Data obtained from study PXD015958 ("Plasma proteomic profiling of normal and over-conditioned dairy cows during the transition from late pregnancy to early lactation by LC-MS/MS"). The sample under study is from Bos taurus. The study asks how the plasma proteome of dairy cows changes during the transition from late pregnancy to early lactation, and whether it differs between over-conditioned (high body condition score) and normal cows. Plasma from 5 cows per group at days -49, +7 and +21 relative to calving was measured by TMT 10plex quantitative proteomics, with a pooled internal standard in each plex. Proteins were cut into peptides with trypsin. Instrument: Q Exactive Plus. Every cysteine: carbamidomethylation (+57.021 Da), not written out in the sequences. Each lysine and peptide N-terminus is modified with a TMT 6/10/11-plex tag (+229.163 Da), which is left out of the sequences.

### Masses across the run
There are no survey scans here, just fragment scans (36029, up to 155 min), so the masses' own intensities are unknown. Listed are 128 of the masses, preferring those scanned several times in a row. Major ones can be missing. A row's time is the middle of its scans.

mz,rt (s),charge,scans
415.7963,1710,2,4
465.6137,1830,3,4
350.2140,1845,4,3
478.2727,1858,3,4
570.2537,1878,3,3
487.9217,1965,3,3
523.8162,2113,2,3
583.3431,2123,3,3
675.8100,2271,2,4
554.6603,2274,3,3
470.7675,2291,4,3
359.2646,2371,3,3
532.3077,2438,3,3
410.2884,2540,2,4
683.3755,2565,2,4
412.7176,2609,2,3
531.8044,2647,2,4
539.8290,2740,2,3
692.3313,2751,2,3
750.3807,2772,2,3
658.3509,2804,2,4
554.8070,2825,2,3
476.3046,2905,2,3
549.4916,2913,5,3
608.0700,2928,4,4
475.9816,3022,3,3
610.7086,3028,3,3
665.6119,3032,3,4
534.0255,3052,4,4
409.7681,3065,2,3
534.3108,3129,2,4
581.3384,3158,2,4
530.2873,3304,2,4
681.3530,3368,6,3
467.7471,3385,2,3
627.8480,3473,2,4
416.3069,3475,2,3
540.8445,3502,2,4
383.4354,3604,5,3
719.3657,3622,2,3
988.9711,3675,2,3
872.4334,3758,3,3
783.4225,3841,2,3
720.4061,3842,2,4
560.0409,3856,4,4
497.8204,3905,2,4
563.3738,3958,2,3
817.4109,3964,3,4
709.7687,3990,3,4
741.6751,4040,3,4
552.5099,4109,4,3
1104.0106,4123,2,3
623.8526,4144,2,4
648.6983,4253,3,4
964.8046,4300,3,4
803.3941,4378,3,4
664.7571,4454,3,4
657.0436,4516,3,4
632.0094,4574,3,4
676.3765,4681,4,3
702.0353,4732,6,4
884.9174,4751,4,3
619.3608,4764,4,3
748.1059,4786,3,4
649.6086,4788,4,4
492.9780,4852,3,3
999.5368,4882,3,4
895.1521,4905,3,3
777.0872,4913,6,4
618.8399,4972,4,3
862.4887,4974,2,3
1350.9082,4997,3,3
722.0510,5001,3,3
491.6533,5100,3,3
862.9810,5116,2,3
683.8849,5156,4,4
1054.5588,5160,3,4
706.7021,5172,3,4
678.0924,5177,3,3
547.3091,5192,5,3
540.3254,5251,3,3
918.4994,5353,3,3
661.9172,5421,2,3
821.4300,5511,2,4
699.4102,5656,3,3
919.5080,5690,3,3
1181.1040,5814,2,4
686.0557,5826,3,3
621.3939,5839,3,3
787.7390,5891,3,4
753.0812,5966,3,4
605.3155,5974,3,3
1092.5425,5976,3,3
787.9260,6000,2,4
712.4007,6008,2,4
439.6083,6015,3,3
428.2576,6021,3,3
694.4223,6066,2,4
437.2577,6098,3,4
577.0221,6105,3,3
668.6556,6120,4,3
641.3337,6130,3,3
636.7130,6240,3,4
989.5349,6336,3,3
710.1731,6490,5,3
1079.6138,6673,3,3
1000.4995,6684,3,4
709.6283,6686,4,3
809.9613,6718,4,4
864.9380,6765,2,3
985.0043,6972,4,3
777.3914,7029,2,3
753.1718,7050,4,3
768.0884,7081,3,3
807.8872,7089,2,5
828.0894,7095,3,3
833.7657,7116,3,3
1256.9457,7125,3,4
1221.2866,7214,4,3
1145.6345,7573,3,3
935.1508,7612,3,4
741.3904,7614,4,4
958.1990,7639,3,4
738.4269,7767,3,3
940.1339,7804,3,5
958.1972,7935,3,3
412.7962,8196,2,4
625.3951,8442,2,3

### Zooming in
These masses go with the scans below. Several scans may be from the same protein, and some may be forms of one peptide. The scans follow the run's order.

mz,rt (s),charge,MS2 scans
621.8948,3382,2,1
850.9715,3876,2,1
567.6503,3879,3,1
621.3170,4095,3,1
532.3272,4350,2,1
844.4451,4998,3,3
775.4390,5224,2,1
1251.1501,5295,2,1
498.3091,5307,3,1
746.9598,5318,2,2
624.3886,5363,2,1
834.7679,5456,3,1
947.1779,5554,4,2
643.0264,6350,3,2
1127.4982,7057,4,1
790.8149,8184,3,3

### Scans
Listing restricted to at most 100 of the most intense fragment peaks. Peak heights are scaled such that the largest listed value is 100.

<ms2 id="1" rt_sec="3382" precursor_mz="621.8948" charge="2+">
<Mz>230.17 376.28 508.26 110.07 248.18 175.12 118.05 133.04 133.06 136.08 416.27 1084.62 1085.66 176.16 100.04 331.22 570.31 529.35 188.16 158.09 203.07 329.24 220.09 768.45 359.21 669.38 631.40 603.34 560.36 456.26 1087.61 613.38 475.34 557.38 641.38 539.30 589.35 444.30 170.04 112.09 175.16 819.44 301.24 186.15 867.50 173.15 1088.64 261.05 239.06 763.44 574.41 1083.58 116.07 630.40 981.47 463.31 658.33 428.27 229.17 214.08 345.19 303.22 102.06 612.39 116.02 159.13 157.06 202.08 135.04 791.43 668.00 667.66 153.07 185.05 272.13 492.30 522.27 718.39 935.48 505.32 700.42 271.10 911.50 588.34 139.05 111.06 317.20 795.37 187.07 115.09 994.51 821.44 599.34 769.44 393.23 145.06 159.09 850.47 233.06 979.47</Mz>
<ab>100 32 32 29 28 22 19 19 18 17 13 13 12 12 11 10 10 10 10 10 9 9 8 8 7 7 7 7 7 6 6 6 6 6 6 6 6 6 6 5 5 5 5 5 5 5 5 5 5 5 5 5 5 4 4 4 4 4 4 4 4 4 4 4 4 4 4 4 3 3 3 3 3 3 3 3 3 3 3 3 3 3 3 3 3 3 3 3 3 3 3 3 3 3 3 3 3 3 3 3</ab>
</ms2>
ID: PENVVVK (0.30)
Protein: Serpin A3-1 (SERPINA3-1, Q9TTE1) (or a close relative), if the peptide is right
Interpreted peaks:
102.06	E immonium
230.17	cleaved tag
376.28	y1
428.27	a2
456.26	b2
475.34	y2
557.38	y3-NH3
570.31	b3
574.41	y3
613.38	prec-NH3^2
641.38	a4
669.38	b4
768.45	b5
867.50	b6

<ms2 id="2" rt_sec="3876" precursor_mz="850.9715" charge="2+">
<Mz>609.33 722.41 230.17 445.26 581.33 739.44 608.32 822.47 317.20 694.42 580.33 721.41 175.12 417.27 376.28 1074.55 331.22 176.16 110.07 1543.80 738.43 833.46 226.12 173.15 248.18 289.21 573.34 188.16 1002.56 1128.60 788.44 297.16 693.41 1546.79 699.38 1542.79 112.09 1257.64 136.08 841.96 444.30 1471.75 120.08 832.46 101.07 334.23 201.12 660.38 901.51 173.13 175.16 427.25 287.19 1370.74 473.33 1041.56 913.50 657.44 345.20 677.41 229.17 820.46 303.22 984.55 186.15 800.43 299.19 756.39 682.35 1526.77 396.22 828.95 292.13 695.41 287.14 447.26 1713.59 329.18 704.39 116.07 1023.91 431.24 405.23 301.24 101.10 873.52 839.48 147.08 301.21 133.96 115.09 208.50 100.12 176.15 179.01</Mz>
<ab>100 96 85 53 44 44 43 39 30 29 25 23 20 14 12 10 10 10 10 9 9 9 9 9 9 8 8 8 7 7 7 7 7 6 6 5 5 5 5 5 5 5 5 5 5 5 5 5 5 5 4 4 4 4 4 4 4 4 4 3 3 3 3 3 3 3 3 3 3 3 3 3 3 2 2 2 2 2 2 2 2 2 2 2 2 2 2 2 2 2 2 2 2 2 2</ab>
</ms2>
ID: TLESQLTPQAVER (0.90)
Protein: Serpin family D member 1 (SERPIND1, F6R4P6)
Interpreted peaks:
101.07	Q immonium
112.09	R-NH3 immonium
175.12	y1
230.17	cleaved tag
287.14	y2-NH3
303.22	a1
331.22	b1
444.30	b2
573.34	b3
660.38	b4
682.35	y6-NH3
699.38	y6
788.44	b5
800.43	y7
841.96	prec-H2O^2
873.52	a6
901.51	b6
913.50	y8
984.55	b7-H2O
1002.56	b7
1041.56	y9
1128.60	y10
1257.64	y11

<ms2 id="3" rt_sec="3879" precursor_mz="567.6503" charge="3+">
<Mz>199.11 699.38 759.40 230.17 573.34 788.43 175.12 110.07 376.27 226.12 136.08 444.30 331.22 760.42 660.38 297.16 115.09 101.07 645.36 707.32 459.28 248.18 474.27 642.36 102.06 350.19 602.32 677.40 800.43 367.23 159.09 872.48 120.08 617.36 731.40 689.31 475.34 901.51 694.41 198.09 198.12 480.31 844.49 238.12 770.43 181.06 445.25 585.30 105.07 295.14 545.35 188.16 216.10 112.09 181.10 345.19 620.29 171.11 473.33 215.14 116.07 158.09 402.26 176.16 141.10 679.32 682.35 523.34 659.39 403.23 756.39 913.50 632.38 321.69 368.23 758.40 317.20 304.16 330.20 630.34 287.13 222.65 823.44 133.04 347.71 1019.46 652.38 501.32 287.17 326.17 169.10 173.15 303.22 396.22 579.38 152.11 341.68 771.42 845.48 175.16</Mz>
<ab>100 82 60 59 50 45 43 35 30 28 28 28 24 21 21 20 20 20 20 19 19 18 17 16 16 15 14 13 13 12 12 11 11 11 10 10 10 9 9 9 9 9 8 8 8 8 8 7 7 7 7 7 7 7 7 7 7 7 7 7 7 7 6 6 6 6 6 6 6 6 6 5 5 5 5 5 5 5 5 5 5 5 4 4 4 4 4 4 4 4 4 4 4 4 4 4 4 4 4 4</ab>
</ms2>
The same neutral mass as scan 2, at another charge and at about the same time. The peaks in common include that scan's b3, b4, b5, b6, y1, y6, y7 and y8.
ID: TLESQLTPQAVER (0.99)
Protein: Serpin family D member 1 (SERPIND1, F6R4P6)
Interpreted peaks:
101.07	Q immonium
102.06	E immonium
112.09	R-NH3 immonium
158.09	y1-NH3
175.12	y1
230.17	cleaved tag
287.13	y2-NH3
297.16	internal-PQA
303.22	a1
304.16	y2
331.22	b1
341.68	y6-NH3^2
350.19	y6^2
396.22	internal-PQAV
403.23	y3
444.30	b2
474.27	y4
545.35	a3
573.34	b3
585.30	y5-NH3
602.32	y5
632.38	a4
642.36	b4-H2O
660.38	b4
682.35	y6-NH3
699.38	y6
770.43	b5-H2O
788.43	b5
800.43	y7
901.51	b6
913.50	y8

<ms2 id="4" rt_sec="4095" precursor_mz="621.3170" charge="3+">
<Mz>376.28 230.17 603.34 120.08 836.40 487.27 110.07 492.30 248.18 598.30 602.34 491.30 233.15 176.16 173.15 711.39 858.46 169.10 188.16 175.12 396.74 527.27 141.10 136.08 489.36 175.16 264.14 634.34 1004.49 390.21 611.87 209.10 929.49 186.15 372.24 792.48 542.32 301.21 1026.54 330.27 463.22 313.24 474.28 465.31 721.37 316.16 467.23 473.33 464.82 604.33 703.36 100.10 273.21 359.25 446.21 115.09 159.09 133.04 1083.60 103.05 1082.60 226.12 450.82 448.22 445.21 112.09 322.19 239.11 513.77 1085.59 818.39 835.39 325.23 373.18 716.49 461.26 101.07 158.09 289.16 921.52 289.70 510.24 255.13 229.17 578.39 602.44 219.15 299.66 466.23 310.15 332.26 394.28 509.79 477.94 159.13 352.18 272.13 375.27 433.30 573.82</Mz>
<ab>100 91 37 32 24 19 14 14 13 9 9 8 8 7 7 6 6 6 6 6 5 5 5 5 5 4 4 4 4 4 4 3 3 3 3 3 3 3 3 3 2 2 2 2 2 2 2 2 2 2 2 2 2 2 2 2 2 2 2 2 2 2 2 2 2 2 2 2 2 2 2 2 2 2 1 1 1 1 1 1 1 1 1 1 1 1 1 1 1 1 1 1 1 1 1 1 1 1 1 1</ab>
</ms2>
ID: AADFSDPAFLAHTNR (0.99)
Protein: Serpin family D member 1 (SERPIND1, F6R4P6)
Interpreted peaks:
110.07	H immonium
112.09	R-NH3 immonium
120.08	F immonium
158.09	y1-NH3
175.12	y1
230.17	cleaved tag
255.13	y4-H2O^2
264.14	y4^2
272.13	y2-NH3
273.21	a1
289.16	y2
299.66	y5^2
301.21	b1
310.15	internal-AHT
316.16	internal-PAF
322.19	internal-LAH
372.24	b2
373.18	y3-NH3
390.21	y3
487.27	b3
510.24	y4-NH3
513.77	y9^2
527.27	y4
598.30	y5
634.34	b4
703.36	b5-H2O
711.39	y6
721.37	b5
818.39	b6-H2O
836.40	b6
858.46	y7
929.49	y8
1004.49	b8
1026.54	y9

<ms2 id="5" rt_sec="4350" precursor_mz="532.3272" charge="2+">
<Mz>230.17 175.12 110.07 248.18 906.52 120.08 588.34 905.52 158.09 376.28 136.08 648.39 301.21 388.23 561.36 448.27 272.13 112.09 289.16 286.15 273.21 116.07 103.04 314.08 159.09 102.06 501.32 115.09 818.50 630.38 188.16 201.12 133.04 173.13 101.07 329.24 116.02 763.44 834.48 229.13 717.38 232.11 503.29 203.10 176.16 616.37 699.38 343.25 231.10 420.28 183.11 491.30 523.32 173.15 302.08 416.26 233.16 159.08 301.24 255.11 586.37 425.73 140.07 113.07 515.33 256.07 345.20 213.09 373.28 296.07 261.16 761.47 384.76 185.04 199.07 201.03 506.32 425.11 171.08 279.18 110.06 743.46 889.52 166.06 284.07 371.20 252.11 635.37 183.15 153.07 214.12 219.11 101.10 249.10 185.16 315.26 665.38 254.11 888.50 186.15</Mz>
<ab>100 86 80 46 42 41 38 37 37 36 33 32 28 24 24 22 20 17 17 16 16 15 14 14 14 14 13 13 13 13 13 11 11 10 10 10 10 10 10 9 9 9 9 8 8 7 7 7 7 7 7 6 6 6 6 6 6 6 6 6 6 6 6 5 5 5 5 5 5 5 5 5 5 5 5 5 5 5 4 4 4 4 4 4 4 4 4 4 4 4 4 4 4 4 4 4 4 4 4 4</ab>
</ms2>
ID: AFLSLGAR (0.99)
Protein: Serpin A3-1 (SERPINA3-1, Q9TTE1) (or a close relative)
Interpreted peaks:
112.09	R-NH3 immonium
120.08	F immonium
158.09	y1-NH3
175.12	y1
229.13	y2-NH3
230.17	cleaved tag
273.21	a1
286.15	y3-NH3
301.21	b1
416.26	y4
420.28	a2
448.27	b2
503.29	y5
523.32	prec-H2O^2
561.36	b3
616.37	y6
630.38	b4-H2O
648.39	b4
743.46	b5-H2O
761.47	b5
763.44	y7
818.50	b6
889.52	b7

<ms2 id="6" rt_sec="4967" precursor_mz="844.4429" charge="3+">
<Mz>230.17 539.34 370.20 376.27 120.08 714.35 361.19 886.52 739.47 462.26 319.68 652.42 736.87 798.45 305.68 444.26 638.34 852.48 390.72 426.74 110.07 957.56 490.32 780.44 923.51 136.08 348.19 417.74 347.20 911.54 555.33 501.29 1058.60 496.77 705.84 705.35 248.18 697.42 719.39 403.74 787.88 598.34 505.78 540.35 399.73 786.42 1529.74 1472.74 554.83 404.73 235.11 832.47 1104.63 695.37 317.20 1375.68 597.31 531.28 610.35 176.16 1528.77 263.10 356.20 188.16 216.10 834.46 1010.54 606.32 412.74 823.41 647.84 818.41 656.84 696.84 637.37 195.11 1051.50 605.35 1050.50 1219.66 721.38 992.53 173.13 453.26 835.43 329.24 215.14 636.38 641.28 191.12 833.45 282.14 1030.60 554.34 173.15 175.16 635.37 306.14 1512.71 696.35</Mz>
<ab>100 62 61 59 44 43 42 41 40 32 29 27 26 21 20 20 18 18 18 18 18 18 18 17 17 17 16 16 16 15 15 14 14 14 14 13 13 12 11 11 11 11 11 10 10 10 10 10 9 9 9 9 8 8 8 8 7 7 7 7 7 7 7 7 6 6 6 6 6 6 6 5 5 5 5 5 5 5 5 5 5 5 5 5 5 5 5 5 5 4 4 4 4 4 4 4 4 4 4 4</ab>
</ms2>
ID: VDGHTLASSNTDFAFSLYK (0.99)
Protein: Serpin A3-1 (SERPINA3-1, Q9TTE1) (or a close relative)
Interpreted peaks:
110.07	H immonium
120.08	F immonium
136.08	Y immonium
215.14	internal-TL
216.10	internal-NT
230.17	cleaved tag
235.11	internal-FS
263.10	internal-DF
306.14	internal-AFS
319.68	b4^2
329.24	b1
361.19	b5-H2O^2
370.20	b5^2
376.27	y1
417.74	b6-H2O^2
426.74	b6^2
444.26	b2
453.26	b7-H2O^2
462.26	b7^2
496.77	b8-H2O^2
501.29	b3
505.78	b8^2
539.34	y2
597.31	b10-H2O^2
606.32	b10^2
638.34	b4
647.84	b11-H2O^2
652.42	y3
656.84	b11^2
705.35	b12-H2O^2
705.84	b12-NH3^2
714.35	b12^2
721.38	b5-H2O
787.88	b13^2
823.41	b14^2
834.46	b6-H2O
852.48	b6
886.52	y5
923.51	b7
957.56	y6
992.53	b8-H2O
1010.54	b8
1104.63	y7
1219.66	y8

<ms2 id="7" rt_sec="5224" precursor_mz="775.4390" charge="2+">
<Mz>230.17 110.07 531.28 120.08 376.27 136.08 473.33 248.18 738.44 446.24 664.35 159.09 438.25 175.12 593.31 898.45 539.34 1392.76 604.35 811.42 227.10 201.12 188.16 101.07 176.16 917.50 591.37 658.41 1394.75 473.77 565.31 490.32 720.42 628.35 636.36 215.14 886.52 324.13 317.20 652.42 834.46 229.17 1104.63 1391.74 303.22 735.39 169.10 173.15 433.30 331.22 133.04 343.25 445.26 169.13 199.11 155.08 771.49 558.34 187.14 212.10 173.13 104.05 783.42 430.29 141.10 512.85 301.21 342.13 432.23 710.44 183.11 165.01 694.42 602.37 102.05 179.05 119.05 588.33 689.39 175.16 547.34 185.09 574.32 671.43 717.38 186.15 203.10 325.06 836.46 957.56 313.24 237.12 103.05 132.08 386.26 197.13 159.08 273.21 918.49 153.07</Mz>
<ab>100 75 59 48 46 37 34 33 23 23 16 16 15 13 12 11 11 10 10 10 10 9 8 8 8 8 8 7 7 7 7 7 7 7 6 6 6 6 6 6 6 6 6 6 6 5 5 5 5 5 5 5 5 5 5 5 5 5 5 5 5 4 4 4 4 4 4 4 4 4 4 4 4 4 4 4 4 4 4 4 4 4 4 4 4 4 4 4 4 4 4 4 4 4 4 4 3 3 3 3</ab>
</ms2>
Relative to scan 6, the neutral mass is about 981.44 Da lighter. Shared peaks include that scan's y1, y2, y3, y5, y6 and y7.
ID: TDFAFSLYK (0.99)
Protein: Serpin A3-1 (SERPINA3-1, Q9TTE1) (or a close relative)
Interpreted peaks:
120.08	F immonium
136.08	Y immonium
230.17	cleaved tag
303.22	a1
331.22	b1
376.27	y1
446.24	b2
539.34	y2
565.31	a3
593.31	b3
636.36	a4
652.42	y3
664.35	b4
783.42	a5
811.42	b5
886.52	y5
898.45	b6
957.56	y6
1104.63	y7

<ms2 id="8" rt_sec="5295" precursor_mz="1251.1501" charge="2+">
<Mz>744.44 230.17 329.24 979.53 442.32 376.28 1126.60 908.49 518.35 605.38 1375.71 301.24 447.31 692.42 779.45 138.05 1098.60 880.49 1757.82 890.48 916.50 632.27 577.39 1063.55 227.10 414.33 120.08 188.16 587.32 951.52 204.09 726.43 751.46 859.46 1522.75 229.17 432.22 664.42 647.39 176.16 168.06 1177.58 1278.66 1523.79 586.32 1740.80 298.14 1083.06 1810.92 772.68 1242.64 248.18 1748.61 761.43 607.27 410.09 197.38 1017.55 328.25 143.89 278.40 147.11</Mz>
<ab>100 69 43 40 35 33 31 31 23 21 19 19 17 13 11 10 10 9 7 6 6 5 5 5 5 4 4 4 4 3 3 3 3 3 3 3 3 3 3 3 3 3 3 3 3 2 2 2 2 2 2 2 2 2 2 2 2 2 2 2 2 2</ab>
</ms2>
ID: VLYSSEAFPTNFGDPEAAK (0.99)
Protein: a variant or close relative of Serpin A3-1 (SERPINA3-1, Q9TTE1)
Interpreted peaks:
120.08	F immonium
227.10	internal-PE
230.17	cleaved tag
298.14	internal-PEA
301.24	a1
329.24	b1
376.28	y1
414.33	a2
442.32	b2
447.31	y2
518.35	y3
577.39	a3
605.38	b3
632.27	internal-PTNFGD
647.39	y4
692.42	b4
726.43	y5-H2O
744.44	y5
751.46	a5
761.43	b5-H2O
779.45	b5
859.46	y6
880.49	a6
890.48	b6-H2O
908.49	b6
916.50	y7
979.53	b7
1063.55	y8
1098.60	a8
1126.60	b8
1242.64	prec-NH3^2
1278.66	y10
1375.71	y11

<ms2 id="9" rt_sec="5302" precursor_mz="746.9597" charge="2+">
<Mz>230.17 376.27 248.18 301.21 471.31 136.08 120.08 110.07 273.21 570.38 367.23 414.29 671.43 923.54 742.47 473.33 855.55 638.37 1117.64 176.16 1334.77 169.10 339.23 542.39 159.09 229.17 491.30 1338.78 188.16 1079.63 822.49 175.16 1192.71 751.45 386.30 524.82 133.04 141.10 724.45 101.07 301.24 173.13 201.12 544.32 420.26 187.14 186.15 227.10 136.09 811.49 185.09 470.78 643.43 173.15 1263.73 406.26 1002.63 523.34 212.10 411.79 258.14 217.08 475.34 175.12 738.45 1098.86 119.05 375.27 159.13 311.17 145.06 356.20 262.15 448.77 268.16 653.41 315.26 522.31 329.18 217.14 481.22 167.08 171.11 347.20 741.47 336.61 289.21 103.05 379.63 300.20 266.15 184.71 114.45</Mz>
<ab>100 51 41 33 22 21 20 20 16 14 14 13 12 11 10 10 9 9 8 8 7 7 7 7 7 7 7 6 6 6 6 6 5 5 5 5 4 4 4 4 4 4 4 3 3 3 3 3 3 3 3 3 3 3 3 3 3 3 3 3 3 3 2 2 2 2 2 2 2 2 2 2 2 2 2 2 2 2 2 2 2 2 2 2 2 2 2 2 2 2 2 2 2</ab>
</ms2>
ID: ALGVTALFDK (0.99)
Protein: Serpin family D member 1 (SERPIND1, F6R4P6)
Interpreted peaks:
120.08	F immonium
230.17	cleaved tag
258.14	internal-GVT
273.21	a1
301.21	b1
329.18	internal-GVTA
376.27	y1
386.30	a2
414.29	b2
471.31	b3
491.30	y2
542.39	a4
570.38	b4
638.37	y3
653.41	b5-H2O
671.43	b5
724.45	b6-H2O
738.45	prec-NH3^2
742.47	b6
751.45	y4
822.49	y5
855.55	b7
923.54	y6
1079.63	y8
1117.64	b9
1192.71	y9

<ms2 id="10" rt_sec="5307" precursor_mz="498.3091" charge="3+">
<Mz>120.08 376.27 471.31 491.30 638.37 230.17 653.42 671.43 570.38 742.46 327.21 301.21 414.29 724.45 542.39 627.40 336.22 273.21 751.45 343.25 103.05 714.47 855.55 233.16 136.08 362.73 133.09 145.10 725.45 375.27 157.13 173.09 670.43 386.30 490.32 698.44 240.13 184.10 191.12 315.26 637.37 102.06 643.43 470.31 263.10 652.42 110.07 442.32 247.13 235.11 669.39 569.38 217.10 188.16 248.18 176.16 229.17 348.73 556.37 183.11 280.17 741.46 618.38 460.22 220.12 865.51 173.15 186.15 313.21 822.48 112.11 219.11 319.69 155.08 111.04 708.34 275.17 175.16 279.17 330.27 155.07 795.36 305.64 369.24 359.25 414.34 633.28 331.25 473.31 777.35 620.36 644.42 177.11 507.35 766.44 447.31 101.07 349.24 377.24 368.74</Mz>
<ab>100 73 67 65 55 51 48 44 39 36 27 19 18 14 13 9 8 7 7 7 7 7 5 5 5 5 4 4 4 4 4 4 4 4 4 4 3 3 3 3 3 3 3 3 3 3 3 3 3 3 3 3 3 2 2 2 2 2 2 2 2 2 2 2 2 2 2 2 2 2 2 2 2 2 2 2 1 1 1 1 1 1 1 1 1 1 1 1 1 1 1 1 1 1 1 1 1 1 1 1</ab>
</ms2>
The same neutral mass as scan 9, in a different charge state and at about the same time. Shared peaks include scan 9's b4, b5, b6, b7, y1, y2, y3 and y4.
ID: ALGVTALFDK (0.99)
Protein: Serpin family D member 1 (SERPIND1, F6R4P6)
Interpreted peaks:
120.08	F immonium
145.10	internal-TA-CO
155.08	internal-TA-H2O
173.09	internal-TA
230.17	cleaved tag
235.11	internal-FD-CO
263.10	internal-FD
273.21	a1
301.21	b1
319.69	y3^2
359.25	y1-NH3
376.27	y1
386.30	a2
414.29	b2
471.31	b3
491.30	y2
542.39	a4
570.38	b4
620.36	y3-H2O
638.37	y3
643.43	a5
653.42	b5-H2O
671.43	b5
714.47	a6
724.45	b6-H2O
742.46	b6
751.45	y4
855.55	b7

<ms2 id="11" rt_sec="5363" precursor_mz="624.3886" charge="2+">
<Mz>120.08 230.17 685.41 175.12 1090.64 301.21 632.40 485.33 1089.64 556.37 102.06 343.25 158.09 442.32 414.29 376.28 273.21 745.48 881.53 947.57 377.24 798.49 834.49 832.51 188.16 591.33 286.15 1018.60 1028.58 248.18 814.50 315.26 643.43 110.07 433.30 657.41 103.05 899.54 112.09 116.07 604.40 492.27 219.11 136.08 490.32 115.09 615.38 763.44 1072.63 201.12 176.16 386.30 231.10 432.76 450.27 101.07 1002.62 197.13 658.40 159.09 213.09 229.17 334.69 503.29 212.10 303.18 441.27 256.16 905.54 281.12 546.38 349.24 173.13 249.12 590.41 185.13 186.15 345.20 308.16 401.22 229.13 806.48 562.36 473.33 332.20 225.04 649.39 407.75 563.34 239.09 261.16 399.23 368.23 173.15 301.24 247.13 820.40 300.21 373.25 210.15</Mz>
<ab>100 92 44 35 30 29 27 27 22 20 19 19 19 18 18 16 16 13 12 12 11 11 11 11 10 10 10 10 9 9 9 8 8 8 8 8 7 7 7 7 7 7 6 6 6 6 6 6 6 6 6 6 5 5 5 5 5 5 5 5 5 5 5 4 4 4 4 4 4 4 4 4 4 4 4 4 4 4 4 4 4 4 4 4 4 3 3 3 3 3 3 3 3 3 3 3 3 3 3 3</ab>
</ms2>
Compared with scan 5, this peptide measures about 184.12 Da heavier. Recurring here: that scan's b1, y1, y5 and y7. Moved by the same mass: scan 5's b2 to 632.40 (b4 here), b3 to 745.48 (b5 here), b4 to 832.51 (b6 here), b6 to 1002.62 (b8 here).
ID: ALAFLSLGAR (0.99)
Protein: Serpin A3-1 (SERPINA3-1, Q9TTE1) (or a close relative)
Interpreted peaks:
112.09	R-NH3 immonium
120.08	F immonium
158.09	y1-NH3
175.12	y1
229.13	y2-NH3
230.17	cleaved tag
273.21	a1
286.15	y3-NH3
301.21	b1
303.18	y3
332.20	internal-LAF
386.30	a2
399.23	y4-NH3
414.29	b2
485.33	b3
503.29	y5
604.40	a4
615.38	prec-H2O^2
632.40	b4
745.48	b5
763.44	y7
814.50	b6-H2O
832.51	b6
834.49	y8
947.57	y9
1002.62	b8

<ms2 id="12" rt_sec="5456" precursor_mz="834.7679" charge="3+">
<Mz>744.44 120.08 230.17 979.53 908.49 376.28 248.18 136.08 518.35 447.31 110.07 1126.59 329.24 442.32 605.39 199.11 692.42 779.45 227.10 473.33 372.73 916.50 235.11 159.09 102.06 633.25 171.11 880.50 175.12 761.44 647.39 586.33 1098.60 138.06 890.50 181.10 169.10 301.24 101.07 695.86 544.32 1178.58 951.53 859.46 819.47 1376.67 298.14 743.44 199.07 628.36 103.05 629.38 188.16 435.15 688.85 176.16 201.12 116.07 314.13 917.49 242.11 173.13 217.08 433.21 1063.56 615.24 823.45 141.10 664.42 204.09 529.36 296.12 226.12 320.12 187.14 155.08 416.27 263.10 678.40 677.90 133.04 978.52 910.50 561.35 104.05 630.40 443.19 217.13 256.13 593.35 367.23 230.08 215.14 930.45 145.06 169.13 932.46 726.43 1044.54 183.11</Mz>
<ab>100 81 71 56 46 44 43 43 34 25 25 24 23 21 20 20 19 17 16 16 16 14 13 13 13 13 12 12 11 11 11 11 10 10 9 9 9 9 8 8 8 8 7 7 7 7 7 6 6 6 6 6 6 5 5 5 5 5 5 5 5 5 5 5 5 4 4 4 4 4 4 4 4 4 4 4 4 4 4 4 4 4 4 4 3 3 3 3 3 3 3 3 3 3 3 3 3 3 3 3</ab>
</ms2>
Against scan 8, this peptide measures about 1.00 Da heavier. Recurring here: that scan's y1, y2, y3, y4, y5, y6, y7 and y8.
ID: VLYSSEAFPTN(+0.98)FGDPEAAK (0.98)
Protein: a variant or close relative of Serpin A3-1 (SERPINA3-1, Q9TTE1)
Interpreted peaks:
102.06	E immonium
120.08	F immonium
136.08	Y immonium
171.11	internal-PT-CO
181.10	internal-PT-H2O
199.07	internal-SE-H2O
199.11	internal-PT
217.08	internal-SE
227.10	internal-PE
230.17	cleaved tag
235.11	internal-N(+0.98)F-CO
263.10	internal-N(+0.98)F
296.12	internal-PTN(+0.98)-H2O
298.14	internal-PEA
301.24	a1
314.13	internal-PTN(+0.98)
320.12	internal-N(+0.98)FG
329.24	b1
372.73	y5^2
376.28	y1
435.15	internal-N(+0.98)FGD
442.32	b2
447.31	y2
518.35	y3
605.39	b3
629.38	y4-H2O
633.25	internal-PTN(+0.98)FGD
647.39	y4
688.85	y11^2
692.42	b4
726.43	y5-H2O
744.44	y5
761.44	b5-H2O
779.45	b5
859.46	y6
880.50	a6
908.49	b6
916.50	y7
979.53	b7
1063.56	y8
1098.60	a8
1126.59	b8
1178.58	y9

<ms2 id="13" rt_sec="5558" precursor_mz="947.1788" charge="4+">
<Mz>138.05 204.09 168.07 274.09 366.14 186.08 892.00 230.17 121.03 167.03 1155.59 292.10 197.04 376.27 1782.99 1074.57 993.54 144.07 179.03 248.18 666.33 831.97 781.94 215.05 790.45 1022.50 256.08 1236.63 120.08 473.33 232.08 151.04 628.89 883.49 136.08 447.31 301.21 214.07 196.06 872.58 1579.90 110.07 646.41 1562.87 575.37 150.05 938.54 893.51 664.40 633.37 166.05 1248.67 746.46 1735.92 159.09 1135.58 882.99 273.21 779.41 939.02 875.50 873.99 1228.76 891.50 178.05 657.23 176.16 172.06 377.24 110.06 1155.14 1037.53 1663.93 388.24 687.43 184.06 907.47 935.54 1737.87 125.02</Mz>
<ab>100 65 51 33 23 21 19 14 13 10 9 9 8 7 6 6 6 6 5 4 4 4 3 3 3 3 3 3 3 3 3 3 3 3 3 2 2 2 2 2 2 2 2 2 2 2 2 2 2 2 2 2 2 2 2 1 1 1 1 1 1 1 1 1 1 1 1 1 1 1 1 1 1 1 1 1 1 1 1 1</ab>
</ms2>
ID: FN(+2204.77)LTEIQEK selected as M+1 (0.90)
Protein: Serpin A3-1 (SERPINA3-1, Q9TTE1) (or a close relative)
Interpreted peaks:
120.08	F immonium
138.05	HexNAc fragment oxonium
144.07	HexNAc fragment oxonium
168.07	HexNAc-2H2O oxonium
186.08	HexNAc-H2O oxonium
204.09	HexNAc oxonium
230.17	cleaved tag
274.09	NeuAc-H2O oxonium
292.10	NeuAc oxonium
366.14	HexHexNAc oxonium
376.27	y1
377.24	b1
633.37	y3
657.23	HexHexNAcNeuAc oxonium
746.46	y4
790.45	Y0^2
875.50	y5
892.00	Y1^2
993.54	Y2^2
1074.57	Y3^2
1155.59	Y4^2
1579.90	Y0
1782.99	Y1

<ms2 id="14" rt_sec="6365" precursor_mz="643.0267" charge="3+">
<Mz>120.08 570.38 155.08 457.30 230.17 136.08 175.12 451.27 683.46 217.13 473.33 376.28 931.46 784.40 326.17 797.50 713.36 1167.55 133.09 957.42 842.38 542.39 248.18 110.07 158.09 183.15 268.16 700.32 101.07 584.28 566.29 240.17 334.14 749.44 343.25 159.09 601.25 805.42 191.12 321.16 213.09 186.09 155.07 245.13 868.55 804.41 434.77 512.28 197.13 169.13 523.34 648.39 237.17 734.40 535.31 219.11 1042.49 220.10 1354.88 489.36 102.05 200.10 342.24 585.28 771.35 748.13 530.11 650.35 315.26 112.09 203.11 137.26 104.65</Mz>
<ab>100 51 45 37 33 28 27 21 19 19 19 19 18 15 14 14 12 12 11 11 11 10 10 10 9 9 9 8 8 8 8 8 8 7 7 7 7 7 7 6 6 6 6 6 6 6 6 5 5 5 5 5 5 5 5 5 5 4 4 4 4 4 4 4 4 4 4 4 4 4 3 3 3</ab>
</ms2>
ID: LNLLNAQFAFDLYR (0.99)
Protein: Serpin family D member 1 (SERPIND1, F6R4P6)
Interpreted peaks:
101.07	Q immonium
112.09	R-NH3 immonium
120.08	F immonium
136.08	Y immonium
158.09	y1-NH3
175.12	y1
186.09	internal-NA
191.12	internal-FA-CO
200.10	internal-AQ
219.11	internal-FA
230.17	cleaved tag
315.26	a1
321.16	y2-NH3
334.14	internal-AFD
343.25	b1
451.27	y3
457.30	b2
542.39	a3
566.29	y4
570.38	b3
683.46	b4
713.36	y5
784.40	y6
797.50	b5
868.55	b6
931.46	y7
1042.49	y8-NH3

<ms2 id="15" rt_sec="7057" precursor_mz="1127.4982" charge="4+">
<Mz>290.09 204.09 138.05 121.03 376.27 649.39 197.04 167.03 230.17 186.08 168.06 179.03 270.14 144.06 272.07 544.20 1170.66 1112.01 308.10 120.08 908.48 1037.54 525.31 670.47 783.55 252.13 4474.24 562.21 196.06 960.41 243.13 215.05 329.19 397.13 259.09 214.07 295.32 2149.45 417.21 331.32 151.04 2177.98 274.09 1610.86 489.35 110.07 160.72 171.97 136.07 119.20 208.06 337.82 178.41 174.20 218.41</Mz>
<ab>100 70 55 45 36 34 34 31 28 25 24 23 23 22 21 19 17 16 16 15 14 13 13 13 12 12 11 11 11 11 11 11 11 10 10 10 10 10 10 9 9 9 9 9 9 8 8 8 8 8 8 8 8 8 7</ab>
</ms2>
ID: no confident match

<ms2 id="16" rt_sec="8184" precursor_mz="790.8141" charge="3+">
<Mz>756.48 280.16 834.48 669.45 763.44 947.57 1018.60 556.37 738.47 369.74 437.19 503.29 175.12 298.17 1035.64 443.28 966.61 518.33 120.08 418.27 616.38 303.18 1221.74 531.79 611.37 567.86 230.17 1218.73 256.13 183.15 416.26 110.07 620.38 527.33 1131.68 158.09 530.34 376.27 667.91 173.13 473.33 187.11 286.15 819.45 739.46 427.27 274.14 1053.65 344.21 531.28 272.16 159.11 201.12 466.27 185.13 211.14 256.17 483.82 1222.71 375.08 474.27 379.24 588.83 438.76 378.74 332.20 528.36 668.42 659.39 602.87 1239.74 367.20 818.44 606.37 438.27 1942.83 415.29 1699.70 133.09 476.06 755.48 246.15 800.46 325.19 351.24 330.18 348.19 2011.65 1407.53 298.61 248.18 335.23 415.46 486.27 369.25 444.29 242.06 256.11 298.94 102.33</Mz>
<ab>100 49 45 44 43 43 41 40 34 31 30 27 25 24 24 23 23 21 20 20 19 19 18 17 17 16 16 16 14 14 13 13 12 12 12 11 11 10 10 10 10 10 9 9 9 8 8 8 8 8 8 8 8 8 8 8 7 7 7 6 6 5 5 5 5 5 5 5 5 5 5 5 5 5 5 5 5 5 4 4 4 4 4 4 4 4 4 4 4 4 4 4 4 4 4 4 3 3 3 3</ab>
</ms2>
Against scan 11, the neutral mass is about 1122.66 Da heavier. The peaks in common include scan 11's y1, y3, y5, y7, y8 and y9.
ID: NVILSPLSVSIALAFLSLGAR (0.99)
Protein: Serpin A3-1 (SERPINA3-1, Q9TTE1) (or a close relative)
Interpreted peaks:
120.08	F immonium
158.09	y1-NH3
159.11	internal-SV-CO
173.13	internal-LS-CO
175.12	y1
183.15	internal-PL-CO
185.13	internal-IA
187.11	internal-SV
201.12	internal-LS
211.14	internal-PL
230.17	cleaved tag
246.15	y2
256.13	internal-SVS-H2O
256.17	internal-ALA
272.16	internal-SIA
274.14	internal-SVS
280.16	internal-LSP-H2O
286.15	y3-NH3
298.17	internal-LSP
303.18	y3
330.18	internal-FLS-H2O
344.21	b1
348.19	internal-FLS
369.25	internal-IALA
415.29	a2
416.26	y4
443.28	b2
486.27	y5-NH3
503.29	y5
556.37	b3
616.38	y6
659.39	y13^2
669.45	b4
738.47	b5-H2O
739.46	b5-NH3
756.48	b5
763.44	y7
834.48	y8
947.57	y9
966.61	b7
1018.60	y10
1035.64	b8-H2O
1053.65	b8
1131.68	y11
1218.73	y12
1221.74	b10-H2O
1222.71	b10-NH3
1239.74	b10

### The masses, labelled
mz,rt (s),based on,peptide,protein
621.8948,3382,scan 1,PENVVVK (only a guess),"SERPINA3-1 (or a close relative), if the peptide is right"
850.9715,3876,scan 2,TLESQLTPQAVER,SERPIND1
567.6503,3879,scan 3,TLESQLTPQAVER,SERPIND1
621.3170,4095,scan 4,AADFSDPAFLAHTNR,SERPIND1
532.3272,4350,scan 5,AFLSLGAR,SERPINA3-1 (or a close relative)
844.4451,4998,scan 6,VDGHTLASSNTDFAFSLYK,SERPINA3-1 (or a close relative)
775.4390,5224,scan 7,TDFAFSLYK,SERPINA3-1 (or a close relative)
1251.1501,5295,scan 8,VLYSSEAFPTNFGDPEAAK,a variant or close relative of SERPINA3-1
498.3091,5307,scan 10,ALGVTALFDK,SERPIND1
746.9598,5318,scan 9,ALGVTALFDK,SERPIND1
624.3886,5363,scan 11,ALAFLSLGAR,SERPINA3-1 (or a close relative)
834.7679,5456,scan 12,VLYSSEAFPTN(+0.98)FGDPEAAK,a variant or close relative of SERPINA3-1
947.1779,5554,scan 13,FN(+2204.77)LTEIQEK selected as M+1,SERPINA3-1 (or a close relative)
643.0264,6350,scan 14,LNLLNAQFAFDLYR,SERPIND1
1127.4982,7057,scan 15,unassigned,-
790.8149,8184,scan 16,NVILSPLSVSIALAFLSLGAR,SERPINA3-1 (or a close relative)

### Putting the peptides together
- Scans 2, 3, 4, 9, 10 and 14: 4 peptides of Serpin family D member 1 (SERPIND1, F6R4P6). These scans cover residues 193-206, 317-331, 435-447 and 478-487 of its 566 residues.
- Scans 5, 6, 7, 8, 11, 12, 13 and 16: 7 peptides of Serpin A3-1 (SERPINA3-1, Q9TTE1) or of its close relatives. Scan 1 may belong here too.